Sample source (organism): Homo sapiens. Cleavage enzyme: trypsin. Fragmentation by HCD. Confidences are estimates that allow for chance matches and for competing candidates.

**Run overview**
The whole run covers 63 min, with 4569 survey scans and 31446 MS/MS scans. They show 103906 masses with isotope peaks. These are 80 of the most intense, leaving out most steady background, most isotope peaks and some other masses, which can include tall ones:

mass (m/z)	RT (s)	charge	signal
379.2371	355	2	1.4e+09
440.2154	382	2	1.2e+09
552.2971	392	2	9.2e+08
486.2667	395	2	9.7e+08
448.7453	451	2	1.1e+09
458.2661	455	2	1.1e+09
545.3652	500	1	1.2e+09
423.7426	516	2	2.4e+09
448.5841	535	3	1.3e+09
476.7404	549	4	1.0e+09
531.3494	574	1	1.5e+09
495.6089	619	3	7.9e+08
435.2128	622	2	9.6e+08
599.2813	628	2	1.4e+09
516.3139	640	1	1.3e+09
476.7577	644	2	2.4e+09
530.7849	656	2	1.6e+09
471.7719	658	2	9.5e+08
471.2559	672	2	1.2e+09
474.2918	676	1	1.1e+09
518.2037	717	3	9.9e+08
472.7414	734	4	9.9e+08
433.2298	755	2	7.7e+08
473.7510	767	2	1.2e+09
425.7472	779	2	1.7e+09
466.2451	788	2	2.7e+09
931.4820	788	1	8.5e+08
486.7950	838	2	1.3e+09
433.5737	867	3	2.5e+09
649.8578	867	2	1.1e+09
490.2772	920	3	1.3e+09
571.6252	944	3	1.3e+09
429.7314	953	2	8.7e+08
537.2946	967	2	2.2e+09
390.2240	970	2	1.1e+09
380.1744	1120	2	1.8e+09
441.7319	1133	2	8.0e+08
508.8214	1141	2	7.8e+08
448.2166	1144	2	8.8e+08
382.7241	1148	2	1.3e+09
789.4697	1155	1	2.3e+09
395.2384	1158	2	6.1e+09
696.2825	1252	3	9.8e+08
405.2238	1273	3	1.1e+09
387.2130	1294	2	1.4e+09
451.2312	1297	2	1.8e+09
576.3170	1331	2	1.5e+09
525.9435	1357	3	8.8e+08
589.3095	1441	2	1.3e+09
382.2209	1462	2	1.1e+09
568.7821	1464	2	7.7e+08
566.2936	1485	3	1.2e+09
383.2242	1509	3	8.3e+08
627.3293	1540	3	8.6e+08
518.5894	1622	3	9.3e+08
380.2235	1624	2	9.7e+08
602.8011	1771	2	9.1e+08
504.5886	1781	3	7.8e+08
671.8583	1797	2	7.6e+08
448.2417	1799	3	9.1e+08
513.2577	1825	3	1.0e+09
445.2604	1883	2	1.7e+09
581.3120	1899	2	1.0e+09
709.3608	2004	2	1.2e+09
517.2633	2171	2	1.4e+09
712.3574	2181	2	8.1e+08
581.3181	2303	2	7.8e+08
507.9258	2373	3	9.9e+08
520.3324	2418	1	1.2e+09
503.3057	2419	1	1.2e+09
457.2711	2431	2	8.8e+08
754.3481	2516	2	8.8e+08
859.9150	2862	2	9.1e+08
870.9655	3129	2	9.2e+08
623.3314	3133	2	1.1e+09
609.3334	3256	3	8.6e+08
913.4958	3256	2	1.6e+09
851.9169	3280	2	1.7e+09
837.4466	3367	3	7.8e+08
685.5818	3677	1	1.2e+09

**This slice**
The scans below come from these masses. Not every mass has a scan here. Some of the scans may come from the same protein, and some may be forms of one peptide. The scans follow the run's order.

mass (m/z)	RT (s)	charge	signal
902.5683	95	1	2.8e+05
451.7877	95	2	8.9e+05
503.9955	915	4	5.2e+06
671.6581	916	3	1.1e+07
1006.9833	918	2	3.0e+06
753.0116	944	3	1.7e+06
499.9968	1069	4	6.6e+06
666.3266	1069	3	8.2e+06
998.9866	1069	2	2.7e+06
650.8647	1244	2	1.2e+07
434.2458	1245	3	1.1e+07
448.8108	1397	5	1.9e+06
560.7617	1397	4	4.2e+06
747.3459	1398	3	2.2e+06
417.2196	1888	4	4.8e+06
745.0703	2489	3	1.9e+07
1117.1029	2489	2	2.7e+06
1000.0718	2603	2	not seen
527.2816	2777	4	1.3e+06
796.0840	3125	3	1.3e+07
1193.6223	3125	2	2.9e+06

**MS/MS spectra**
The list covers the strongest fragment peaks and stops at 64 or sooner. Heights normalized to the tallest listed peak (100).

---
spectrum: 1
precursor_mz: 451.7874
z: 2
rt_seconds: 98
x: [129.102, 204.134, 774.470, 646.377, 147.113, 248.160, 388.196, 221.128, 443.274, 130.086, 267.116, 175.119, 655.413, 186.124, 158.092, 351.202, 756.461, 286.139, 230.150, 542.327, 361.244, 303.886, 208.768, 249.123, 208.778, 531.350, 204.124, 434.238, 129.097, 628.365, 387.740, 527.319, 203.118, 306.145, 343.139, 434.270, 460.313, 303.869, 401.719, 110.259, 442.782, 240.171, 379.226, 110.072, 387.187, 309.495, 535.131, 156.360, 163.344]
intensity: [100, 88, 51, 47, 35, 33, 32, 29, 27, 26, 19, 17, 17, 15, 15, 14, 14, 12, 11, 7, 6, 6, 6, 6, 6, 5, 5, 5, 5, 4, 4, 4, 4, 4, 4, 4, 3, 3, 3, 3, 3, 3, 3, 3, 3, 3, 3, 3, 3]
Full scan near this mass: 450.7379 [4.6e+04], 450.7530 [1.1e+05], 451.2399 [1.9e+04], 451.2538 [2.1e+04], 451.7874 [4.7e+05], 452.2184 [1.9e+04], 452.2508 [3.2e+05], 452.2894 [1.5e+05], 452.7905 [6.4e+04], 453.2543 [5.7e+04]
Peak identities: 147.113 (y1); 248.160 (y2); 361.244 (y3); 460.313 (y4); 531.350 (y5); 646.377 (y6); 774.470 (y7); 387.740 (y7^2); 542.327 (b5); 655.413 (b6); 756.461 (b7); 129.102 (y1-18); 130.086 (y1-17); 230.150 (y2-18); 628.365 (y6-18); 379.226 (y7-17^2); 240.171 (b2-17); 442.782 (parent-18^2); 443.274 (parent-17^2); 286.139 (DAV internal)
Leading candidate: KKDAVLTK
Confidence in the match: almost certain, 99%
Close rivals: none close
Protein: E3 ubiquitin-protein ligase BRE1A (RNF20, Q5VTR2) (or a close relative)

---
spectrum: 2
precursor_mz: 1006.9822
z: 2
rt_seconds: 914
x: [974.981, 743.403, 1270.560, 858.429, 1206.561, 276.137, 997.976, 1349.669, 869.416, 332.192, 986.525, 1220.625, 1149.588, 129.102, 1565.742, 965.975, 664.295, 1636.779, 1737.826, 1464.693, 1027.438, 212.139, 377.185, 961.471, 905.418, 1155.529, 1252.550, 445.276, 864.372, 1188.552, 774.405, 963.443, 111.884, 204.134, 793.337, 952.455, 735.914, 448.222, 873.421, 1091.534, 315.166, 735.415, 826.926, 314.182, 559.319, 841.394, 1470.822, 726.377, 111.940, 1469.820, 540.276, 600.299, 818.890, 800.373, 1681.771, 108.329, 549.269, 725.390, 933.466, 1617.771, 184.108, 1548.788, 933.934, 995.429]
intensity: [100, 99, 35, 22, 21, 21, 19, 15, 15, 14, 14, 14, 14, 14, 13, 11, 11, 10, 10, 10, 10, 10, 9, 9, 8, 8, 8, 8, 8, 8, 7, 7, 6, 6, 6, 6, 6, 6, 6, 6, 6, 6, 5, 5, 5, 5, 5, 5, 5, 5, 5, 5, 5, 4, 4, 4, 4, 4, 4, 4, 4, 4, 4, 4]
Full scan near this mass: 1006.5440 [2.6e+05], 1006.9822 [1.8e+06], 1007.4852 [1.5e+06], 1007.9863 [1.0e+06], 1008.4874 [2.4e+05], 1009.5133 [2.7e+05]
Peak identities: 204.134 (y2); 332.192 (y3); 445.276 (y4); 559.319 (y5); 743.403 (y7); 858.429 (y8); 986.525 (y9); 1149.588 (y10); 1220.625 (y11); 1349.669 (y12); 1464.693 (y13); 1565.742 (y14); 1636.779 (y15); 818.890 (y15^2); 1737.826 (y16); 869.416 (y16^2); 933.466 (y17^2); 276.137 (b2); 377.185 (b3); 448.222 (b4); 549.269 (b5); 664.295 (b6); 793.337 (b7); 864.372 (b8); 1027.438 (b9); 1155.529 (b10); 1270.560 (b11); 1681.771 (b15); 841.394 (b15^2); 905.418 (b16^2); 933.934 (b17^2); 129.102 (y1-18); 314.182 (y3-18); 315.166 (y3-17); 725.390 (y7-18); 726.377 (y7-17); 212.139 (b2-64); 600.299 (b6-64); 800.373 (b8-64); 963.443 (b9-64); 1091.534 (b10-64); 1206.561 (b11-64); 1252.550 (b11-18); 1617.771 (b15-64); 974.981 (parent-64^2); 997.976 (parent-18^2); 540.276 (PSNLQ internal)
Leading candidate: M(+15.99)KTATDEAYKDPSNLQGK
Confidence in the match: almost certain, 99%
Close rivals: none close
Protein: Spectrin alpha chain, non-erythrocytic 1 (SPTAN1, Q13813)

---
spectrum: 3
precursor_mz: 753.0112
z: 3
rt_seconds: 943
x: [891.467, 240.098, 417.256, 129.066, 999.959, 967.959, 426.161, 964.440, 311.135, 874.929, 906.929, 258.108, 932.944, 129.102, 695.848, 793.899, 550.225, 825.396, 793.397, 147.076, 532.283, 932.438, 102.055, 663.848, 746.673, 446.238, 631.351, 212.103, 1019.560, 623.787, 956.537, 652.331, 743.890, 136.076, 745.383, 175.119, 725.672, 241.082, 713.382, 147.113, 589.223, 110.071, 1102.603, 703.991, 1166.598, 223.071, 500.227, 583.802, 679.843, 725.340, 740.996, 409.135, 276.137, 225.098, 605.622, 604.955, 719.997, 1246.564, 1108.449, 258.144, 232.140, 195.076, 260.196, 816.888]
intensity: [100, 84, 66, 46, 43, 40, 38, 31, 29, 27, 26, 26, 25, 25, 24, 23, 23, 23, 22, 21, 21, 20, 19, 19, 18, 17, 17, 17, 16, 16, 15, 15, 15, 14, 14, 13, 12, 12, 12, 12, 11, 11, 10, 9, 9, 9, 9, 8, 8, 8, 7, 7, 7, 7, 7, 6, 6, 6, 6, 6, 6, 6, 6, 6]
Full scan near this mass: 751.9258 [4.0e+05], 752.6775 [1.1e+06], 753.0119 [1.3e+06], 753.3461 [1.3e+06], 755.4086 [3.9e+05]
Peak identities: 175.119 (y1); 232.140 (y2); 417.256 (y4); 532.283 (y5); 631.351 (y6); 891.467 (y8); 446.238 (y8^2); 1019.560 (y9); 1166.598 (y10); 583.802 (y10^2); 652.331 (y11^2); 695.848 (y12^2); 745.383 (y13^2); 825.396 (y14^2); 906.929 (y15^2); 964.440 (y16^2); 999.959 (y17^2); 258.108 (b2); 1102.603 (y10-64); 663.848 (y12-64^2); 713.382 (y13-64^2); 793.397 (y14-64^2); 816.888 (y14-17^2); 874.929 (y15-64^2); 932.438 (y16-64^2); 967.959 (y17-64^2); 240.098 (b2-18); 241.082 (b2-17); 311.135 (b3-18); 426.161 (b4-18); 589.223 (b5-18); 102.055 (a1); 746.673 (parent-18^3); 225.098 (SH internal); 276.137 (M(+15.99)K internal); 500.227 (SHM(+15.99)K internal); 110.071 (H immonium); 136.076 (Y immonium); 793.899 (y14-64^2 13C); 932.944 (y16-64^2 13C)
Leading candidate: EQADYC(+57.02)VSHM(+15.99)KPYVDGKGR selected as M+1
Confidence in the match: almost certain, 99%
Close rivals: none close
Protein: Spectrin alpha chain, non-erythrocytic 1 (SPTAN1, Q13813)

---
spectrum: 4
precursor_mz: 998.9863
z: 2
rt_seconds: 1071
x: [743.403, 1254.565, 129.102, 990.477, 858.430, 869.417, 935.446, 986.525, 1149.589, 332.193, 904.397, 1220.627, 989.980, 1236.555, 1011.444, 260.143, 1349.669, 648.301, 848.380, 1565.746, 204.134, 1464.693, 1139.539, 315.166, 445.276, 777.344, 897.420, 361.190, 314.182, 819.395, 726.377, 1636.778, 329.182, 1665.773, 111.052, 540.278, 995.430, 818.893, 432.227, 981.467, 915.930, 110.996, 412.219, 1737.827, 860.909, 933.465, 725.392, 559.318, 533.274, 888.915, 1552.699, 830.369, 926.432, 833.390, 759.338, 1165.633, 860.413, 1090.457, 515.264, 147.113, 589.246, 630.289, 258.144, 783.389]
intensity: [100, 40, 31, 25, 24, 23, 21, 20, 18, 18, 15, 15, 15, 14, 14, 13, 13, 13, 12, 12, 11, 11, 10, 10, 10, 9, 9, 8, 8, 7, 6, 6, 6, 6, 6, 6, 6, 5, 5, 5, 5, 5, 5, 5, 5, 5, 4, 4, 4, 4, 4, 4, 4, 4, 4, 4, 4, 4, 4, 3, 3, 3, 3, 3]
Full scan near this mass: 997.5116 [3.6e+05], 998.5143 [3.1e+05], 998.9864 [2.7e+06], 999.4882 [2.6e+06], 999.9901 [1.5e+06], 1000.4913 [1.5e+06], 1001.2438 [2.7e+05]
Compared with scan 2, this peptide measures about 15.99 Da lighter. The peaks in common include scan 2's y12, y13, y14, y15, y15^2, y16, y16^2 and y17^2. Shifted by that mass: that scan's b2 to 260.143, b3 to 361.190, b4 to 432.227, b5 to 533.274, b6 to 648.301.
Peak identities: 147.113 (y1); 204.134 (y2); 332.193 (y3); 445.276 (y4); 559.318 (y5); 743.403 (y7); 858.430 (y8); 986.525 (y9); 1149.589 (y10); 1220.627 (y11); 1349.669 (y12); 1464.693 (y13); 1565.746 (y14); 1636.778 (y15); 818.893 (y15^2); 1737.827 (y16); 869.417 (y16^2); 933.465 (y17^2); 260.143 (b2); 361.190 (b3); 432.227 (b4); 533.274 (b5); 648.301 (b6); 777.344 (b7); 848.380 (b8); 1011.444 (b9); 1139.539 (b10); 1254.565 (b11); 1552.699 (b14); 1665.773 (b15); 833.390 (b15^2); 897.420 (b16^2); 129.102 (y1-18); 314.182 (y3-18); 315.166 (y3-17); 725.392 (y7-18); 726.377 (y7-17); 860.413 (y16-18^2); 860.909 (y16-17^2); 515.264 (b5-18); 630.289 (b6-18); 759.338 (b7-18); 830.369 (b8-18); 1236.555 (b11-18); 888.915 (b16-17^2); 989.980 (parent-18^2); 990.477 (parent-17^2); 412.219 (PSNL internal); 540.278 (PSNLQ internal); 819.395 (y15^2 13C)
Leading candidate: MKTATDEAYKDPSNLQGK
Confidence in the match: almost certain, 99%
Close rivals: none close
Protein: Spectrin alpha chain, non-erythrocytic 1 (SPTAN1, Q13813)

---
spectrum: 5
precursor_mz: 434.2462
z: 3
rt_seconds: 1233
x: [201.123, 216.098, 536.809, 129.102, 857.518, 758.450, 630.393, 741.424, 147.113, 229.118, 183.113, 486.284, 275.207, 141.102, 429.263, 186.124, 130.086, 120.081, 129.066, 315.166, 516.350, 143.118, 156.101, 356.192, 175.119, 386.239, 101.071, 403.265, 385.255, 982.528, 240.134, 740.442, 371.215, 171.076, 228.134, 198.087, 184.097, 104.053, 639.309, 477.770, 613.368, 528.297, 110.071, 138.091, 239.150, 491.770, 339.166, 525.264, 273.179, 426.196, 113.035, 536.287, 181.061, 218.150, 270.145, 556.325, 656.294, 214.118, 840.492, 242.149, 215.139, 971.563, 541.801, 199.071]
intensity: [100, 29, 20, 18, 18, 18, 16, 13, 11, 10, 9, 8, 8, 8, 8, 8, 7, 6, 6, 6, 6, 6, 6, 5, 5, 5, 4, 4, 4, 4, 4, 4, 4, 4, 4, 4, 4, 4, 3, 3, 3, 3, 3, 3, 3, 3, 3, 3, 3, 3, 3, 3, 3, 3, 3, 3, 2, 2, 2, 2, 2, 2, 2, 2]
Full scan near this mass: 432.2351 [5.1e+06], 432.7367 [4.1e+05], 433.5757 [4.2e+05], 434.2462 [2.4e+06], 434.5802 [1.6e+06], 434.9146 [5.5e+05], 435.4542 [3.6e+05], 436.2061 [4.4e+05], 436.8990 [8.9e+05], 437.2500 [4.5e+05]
Peak identities: 147.113 (y1); 275.207 (y2); 403.265 (y3); 516.350 (y4); 630.393 (y5); 758.450 (y6); 857.518 (y7); 429.263 (y7^2); 971.563 (y8); 486.284 (y8^2); 536.809 (y9^2); 229.118 (b2); 129.102 (y1-18); 130.086 (y1-17); 385.255 (y3-18); 386.239 (y3-17); 613.368 (y5-17); 741.424 (y6-17); 371.215 (y6-17^2); 840.492 (y7-17); 477.770 (y8-17^2); 528.297 (y9-17^2); 426.196 (b4-18); 525.264 (b5-18); 201.123 (a2); 186.124 (NV-28 internal); 198.087 (TN-18 internal); 214.118 (NV internal); 215.139 (LT internal); 216.098 (TN internal); 228.134 (VQ internal); 242.149 (LQ internal); 315.166 (TNV internal); 356.192 (QNL internal); 101.071 (Q immonium)
Leading candidate: DLTNVQNLQKK
Confidence in the match: almost certain, 99%
Close rivals: none close
Protein: Spectrin alpha chain, non-erythrocytic 1 (SPTAN1, Q13813)

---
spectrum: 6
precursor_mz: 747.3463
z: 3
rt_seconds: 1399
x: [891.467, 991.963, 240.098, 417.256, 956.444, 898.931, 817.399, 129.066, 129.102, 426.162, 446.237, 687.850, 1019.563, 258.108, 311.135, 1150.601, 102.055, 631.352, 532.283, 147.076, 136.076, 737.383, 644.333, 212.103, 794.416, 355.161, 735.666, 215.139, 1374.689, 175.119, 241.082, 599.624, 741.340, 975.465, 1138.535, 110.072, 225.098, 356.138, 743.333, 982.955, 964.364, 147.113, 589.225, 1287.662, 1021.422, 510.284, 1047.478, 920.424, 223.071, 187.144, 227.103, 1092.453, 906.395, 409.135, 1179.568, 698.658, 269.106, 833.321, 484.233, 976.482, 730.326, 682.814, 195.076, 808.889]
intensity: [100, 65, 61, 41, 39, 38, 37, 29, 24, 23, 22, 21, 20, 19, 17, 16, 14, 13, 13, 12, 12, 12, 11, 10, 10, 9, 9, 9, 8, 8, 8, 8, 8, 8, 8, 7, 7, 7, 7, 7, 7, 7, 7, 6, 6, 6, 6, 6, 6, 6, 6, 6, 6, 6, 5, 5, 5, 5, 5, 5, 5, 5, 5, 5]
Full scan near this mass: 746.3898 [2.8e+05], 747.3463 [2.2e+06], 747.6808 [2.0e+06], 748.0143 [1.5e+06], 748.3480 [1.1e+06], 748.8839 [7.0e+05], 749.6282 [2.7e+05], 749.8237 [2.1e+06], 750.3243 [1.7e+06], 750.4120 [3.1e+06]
Peak identities: 175.119 (y1); 417.256 (y4); 532.283 (y5); 631.352 (y6); 794.416 (y7); 891.467 (y8); 446.237 (y8^2); 1019.563 (y9); 510.284 (y9^2); 1150.601 (y10); 1287.662 (y11); 644.333 (y11^2); 1374.689 (y12); 687.850 (y12^2); 737.383 (y13^2); 817.399 (y14^2); 898.931 (y15^2); 956.444 (y16^2); 991.963 (y17^2); 258.108 (b2); 808.889 (y14-17^2); 982.955 (y17-18^2); 1047.478 (y18-17^2); 240.098 (b2-18); 241.082 (b2-17); 311.135 (b3-18); 426.162 (b4-18); 589.225 (b5-18); 102.055 (a1); 741.340 (parent-18^3); 225.098 (SH internal); 269.106 (HM internal); 356.138 (SHM internal); 484.233 (SHMK internal); 110.072 (H immonium); 136.076 (Y immonium)
Leading candidate: EQADYC(+57.02)VSHMKPYVDGKGR
Confidence in the match: almost certain, 99%
Close rivals: none close
Protein: Spectrin alpha chain, non-erythrocytic 1 (SPTAN1, Q13813)

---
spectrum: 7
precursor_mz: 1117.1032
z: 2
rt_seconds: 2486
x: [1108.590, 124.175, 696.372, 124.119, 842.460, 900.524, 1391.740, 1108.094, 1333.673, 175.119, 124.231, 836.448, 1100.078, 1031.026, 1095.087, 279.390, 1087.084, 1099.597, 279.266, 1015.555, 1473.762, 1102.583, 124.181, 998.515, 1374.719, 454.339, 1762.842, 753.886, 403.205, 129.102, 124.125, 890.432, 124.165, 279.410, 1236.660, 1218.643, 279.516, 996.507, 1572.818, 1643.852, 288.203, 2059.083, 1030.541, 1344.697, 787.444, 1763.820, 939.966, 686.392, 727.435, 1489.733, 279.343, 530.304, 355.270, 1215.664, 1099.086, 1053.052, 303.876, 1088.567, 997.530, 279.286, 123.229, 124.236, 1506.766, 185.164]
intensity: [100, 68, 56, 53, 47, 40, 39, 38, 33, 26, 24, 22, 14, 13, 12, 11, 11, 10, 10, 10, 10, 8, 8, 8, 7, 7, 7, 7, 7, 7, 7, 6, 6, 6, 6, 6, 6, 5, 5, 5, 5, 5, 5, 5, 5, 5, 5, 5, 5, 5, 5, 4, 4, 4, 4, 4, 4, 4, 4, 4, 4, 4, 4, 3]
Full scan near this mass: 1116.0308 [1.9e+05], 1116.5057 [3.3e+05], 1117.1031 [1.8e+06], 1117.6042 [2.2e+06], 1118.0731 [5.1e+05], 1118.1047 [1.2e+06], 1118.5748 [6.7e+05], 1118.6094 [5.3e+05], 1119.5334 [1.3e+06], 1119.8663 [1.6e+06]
Peak identities: 175.119 (y1); 288.203 (y2); 530.304 (y4); 686.392 (y6); 787.444 (y7); 900.524 (y8); 1015.555 (y9); 1391.740 (y12); 696.372 (y12^2); 1506.766 (y13); 753.886 (y13^2); 890.432 (y16^2); 939.966 (y17^2); 996.507 (y18^2); 1053.052 (y19^2); 355.270 (b3); 454.339 (b4); 727.435 (b7); 842.460 (b8); 1218.643 (b11); 1333.673 (b12); 2059.083 (b19); 1374.719 (y12-17); 1489.733 (y13-17); 1762.842 (y16-17); 1108.094 (parent-18^2); 1108.590 (parent-17^2)
Leading candidate: KLLVGSEDYGRDLTGVQNLR
Confidence in the match: almost certain, 99%
Close rivals: none close
Protein: Spectrin alpha chain, non-erythrocytic 1 (SPTAN1, Q13813)

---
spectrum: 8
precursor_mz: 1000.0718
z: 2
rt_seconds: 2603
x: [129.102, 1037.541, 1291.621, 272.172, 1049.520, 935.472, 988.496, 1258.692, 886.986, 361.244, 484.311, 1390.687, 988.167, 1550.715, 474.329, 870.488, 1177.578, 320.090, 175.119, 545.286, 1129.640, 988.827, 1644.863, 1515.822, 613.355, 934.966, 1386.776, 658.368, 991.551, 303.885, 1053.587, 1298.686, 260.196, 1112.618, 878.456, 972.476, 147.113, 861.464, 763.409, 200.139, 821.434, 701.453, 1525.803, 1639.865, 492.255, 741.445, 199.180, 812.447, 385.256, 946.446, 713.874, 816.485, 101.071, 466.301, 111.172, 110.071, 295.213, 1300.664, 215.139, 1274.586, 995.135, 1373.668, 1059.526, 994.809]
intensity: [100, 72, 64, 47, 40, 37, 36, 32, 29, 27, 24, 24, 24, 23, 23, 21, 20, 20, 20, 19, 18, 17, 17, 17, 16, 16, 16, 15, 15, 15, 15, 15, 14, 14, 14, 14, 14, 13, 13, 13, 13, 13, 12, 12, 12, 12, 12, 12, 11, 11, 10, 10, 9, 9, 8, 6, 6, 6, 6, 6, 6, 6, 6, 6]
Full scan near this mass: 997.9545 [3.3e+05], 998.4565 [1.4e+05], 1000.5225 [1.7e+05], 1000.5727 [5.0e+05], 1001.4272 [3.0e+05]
Peak identities: 147.113 (y1); 260.196 (y2); 361.244 (y3); 474.329 (y4); 701.453 (y6); 816.485 (y7); 1129.640 (y10); 1258.692 (y11); 1386.776 (y12); 1515.822 (y13); 1644.863 (y14); 886.986 (y15^2); 484.311 (b4); 613.355 (b5); 741.445 (b6); 870.488 (b7); 1112.618 (b9); 1298.686 (b11); 713.874 (b12^2); 1525.803 (b13); 763.409 (b13^2); 129.102 (y1-18); 466.301 (b4-18); 861.464 (b15-18^2); 199.180 (a2); 991.551 (parent-17^2); 101.071 (Q immonium)
Leading candidate: LLKEEKEELADQVLTLK
Confidence in the match: almost certain, 99%
Close rivals: none close
Protein: E3 ubiquitin-protein ligase BRE1A (RNF20, Q5VTR2)
Probable second peptide in the scan: GDM(+15.99)MC(+57.02)VNQNGGYLC(+57.02)IPR, 2+, precursor 1000.93. Ions: 175.119 (y1); 272.172 (y2); 320.090 (b3); 385.256 (y3); 545.286 (y4); 658.368 (y5); 821.434 (y6); 878.456 (y7); 935.472 (y8); 1049.520 (y9); 1177.578 (y10); 1291.621 (y11); 1390.687 (y12); 1550.715 (y13)

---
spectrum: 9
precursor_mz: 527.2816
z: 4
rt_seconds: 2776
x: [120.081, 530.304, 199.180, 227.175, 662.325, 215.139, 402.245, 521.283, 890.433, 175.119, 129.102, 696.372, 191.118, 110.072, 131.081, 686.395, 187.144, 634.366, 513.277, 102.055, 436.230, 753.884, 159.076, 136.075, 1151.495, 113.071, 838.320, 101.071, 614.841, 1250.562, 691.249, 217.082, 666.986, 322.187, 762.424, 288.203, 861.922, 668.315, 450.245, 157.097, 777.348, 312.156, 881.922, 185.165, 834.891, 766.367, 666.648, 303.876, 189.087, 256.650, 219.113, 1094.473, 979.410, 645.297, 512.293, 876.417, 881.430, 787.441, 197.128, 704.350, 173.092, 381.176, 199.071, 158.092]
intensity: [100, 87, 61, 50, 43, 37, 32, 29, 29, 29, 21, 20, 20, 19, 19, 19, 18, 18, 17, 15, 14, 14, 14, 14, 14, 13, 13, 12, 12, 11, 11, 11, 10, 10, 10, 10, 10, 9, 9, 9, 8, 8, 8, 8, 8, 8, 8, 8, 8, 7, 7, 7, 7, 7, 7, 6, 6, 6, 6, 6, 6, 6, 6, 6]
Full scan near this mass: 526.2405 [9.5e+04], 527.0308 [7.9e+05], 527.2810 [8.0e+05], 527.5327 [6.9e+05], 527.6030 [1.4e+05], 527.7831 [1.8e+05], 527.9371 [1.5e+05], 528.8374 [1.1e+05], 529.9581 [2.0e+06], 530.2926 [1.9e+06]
Peak identities: 175.119 (y1); 288.203 (y2); 402.245 (y3); 530.304 (y4); 686.395 (y6); 787.441 (y7); 614.841 (y11^2); 696.372 (y12^2); 753.884 (y13^2); 861.922 (y15^2); 890.433 (y16^2); 227.175 (b2); 158.092 (y1-17); 512.293 (y4-18); 513.277 (y4-17); 881.430 (y16-18^2); 881.922 (y16-17^2); 199.180 (a2); 101.071 (Q immonium); 102.055 (E immonium); 136.075 (Y immonium)
Leading candidate: LLVGSEDYGRDLTGVQNLR selected as M+1
Confidence in the match: almost certain, 99%
Close rivals: none close
Protein: Spectrin alpha chain, non-erythrocytic 1 (SPTAN1, Q13813)

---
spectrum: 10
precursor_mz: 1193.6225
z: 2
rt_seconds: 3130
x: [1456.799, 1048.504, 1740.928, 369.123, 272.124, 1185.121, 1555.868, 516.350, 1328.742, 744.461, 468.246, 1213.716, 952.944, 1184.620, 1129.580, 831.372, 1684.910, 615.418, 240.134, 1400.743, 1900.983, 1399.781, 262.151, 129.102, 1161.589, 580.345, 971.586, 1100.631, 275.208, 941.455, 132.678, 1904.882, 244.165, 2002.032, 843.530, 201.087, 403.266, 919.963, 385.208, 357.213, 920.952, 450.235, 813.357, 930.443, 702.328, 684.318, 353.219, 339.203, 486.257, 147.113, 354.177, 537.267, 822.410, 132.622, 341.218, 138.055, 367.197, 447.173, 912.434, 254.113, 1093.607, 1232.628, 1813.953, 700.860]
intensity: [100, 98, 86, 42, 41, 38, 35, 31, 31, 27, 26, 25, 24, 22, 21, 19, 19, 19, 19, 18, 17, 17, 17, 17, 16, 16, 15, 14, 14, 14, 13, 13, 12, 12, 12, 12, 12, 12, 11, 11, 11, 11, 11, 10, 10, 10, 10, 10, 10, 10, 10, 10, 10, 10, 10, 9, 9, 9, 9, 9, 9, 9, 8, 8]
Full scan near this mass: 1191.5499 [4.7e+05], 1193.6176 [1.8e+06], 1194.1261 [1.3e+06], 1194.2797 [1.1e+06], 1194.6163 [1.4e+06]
Peak identities: 147.113 (y1); 275.208 (y2); 403.266 (y3); 516.350 (y4); 615.418 (y5); 744.461 (y6); 843.530 (y7); 971.586 (y8); 1100.631 (y9); 1213.716 (y10); 1328.742 (y11); 1399.781 (y12); 1456.799 (y13); 1555.868 (y14); 1684.910 (y15); 1813.953 (y16); 1900.983 (y17); 2002.032 (y18); 201.087 (b2); 272.124 (b3); 385.208 (b4); 486.257 (b5); 702.328 (b7); 831.372 (b8); 930.443 (b9); 129.102 (y1-18); 254.113 (b3-18); 367.197 (b4-18); 468.246 (b5-18); 684.318 (b7-18); 813.357 (b8-18); 912.434 (b9-18); 357.213 (a4); 1184.620 (parent-18^2); 341.218 (VLQ internal); 447.173 (TSEE internal); 1185.121 (parent-18^2 13C)
Leading candidate: EAALTSEEVGADLEQVEVLQKK
Confidence in the match: almost certain, 99%
Close rivals: none close
Protein: Spectrin alpha chain, non-erythrocytic 1 (SPTAN1, Q13813)

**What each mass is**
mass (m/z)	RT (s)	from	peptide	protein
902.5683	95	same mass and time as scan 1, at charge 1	KKDAVLTK	RNF20 (or a close relative)
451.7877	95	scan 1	KKDAVLTK	RNF20 (or a close relative)
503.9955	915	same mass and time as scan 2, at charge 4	M(+15.99)KTATDEAYKDPSNLQGK	SPTAN1
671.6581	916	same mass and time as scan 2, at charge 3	M(+15.99)KTATDEAYKDPSNLQGK	SPTAN1
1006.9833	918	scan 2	M(+15.99)KTATDEAYKDPSNLQGK	SPTAN1
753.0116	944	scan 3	EQADYC(+57.02)VSHM(+15.99)KPYVDGKGR selected as M+1	SPTAN1
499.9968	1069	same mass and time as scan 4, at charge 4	MKTATDEAYKDPSNLQGK	SPTAN1
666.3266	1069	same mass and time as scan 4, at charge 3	MKTATDEAYKDPSNLQGK	SPTAN1
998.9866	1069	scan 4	MKTATDEAYKDPSNLQGK	SPTAN1
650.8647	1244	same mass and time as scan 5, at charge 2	DLTNVQNLQKK	SPTAN1
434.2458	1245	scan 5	DLTNVQNLQKK	SPTAN1
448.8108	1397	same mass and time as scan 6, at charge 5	EQADYC(+57.02)VSHMKPYVDGKGR	SPTAN1
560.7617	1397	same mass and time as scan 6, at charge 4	EQADYC(+57.02)VSHMKPYVDGKGR	SPTAN1
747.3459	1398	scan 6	EQADYC(+57.02)VSHMKPYVDGKGR	SPTAN1
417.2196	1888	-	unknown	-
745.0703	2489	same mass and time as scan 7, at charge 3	KLLVGSEDYGRDLTGVQNLR	SPTAN1
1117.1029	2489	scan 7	KLLVGSEDYGRDLTGVQNLR	SPTAN1
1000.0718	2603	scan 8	LLKEEKEELADQVLTLK	RNF20
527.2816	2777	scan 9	LLVGSEDYGRDLTGVQNLR selected as M+1	SPTAN1
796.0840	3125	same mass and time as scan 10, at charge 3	EAALTSEEVGADLEQVEVLQKK	SPTAN1
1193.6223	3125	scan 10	EAALTSEEVGADLEQVEVLQKK	SPTAN1

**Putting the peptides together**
- Scans 1 and 8: 2 peptides of E3 ubiquitin-protein ligase BRE1A (RNF20, Q5VTR2). These scans cover residues 776-792 and 929-936 of its 975 residues. 1 of the peptides could also come from a close relative.
- Scans 2, 3, 4, 5, 6, 7, 9 and 10: 6 peptides of Spectrin alpha chain, non-erythrocytic 1 (SPTAN1, Q13813). These scans cover residues 593-610, 709-719, 1111-1132, 1784-1803 and 2436-2454 of its 2472 residues.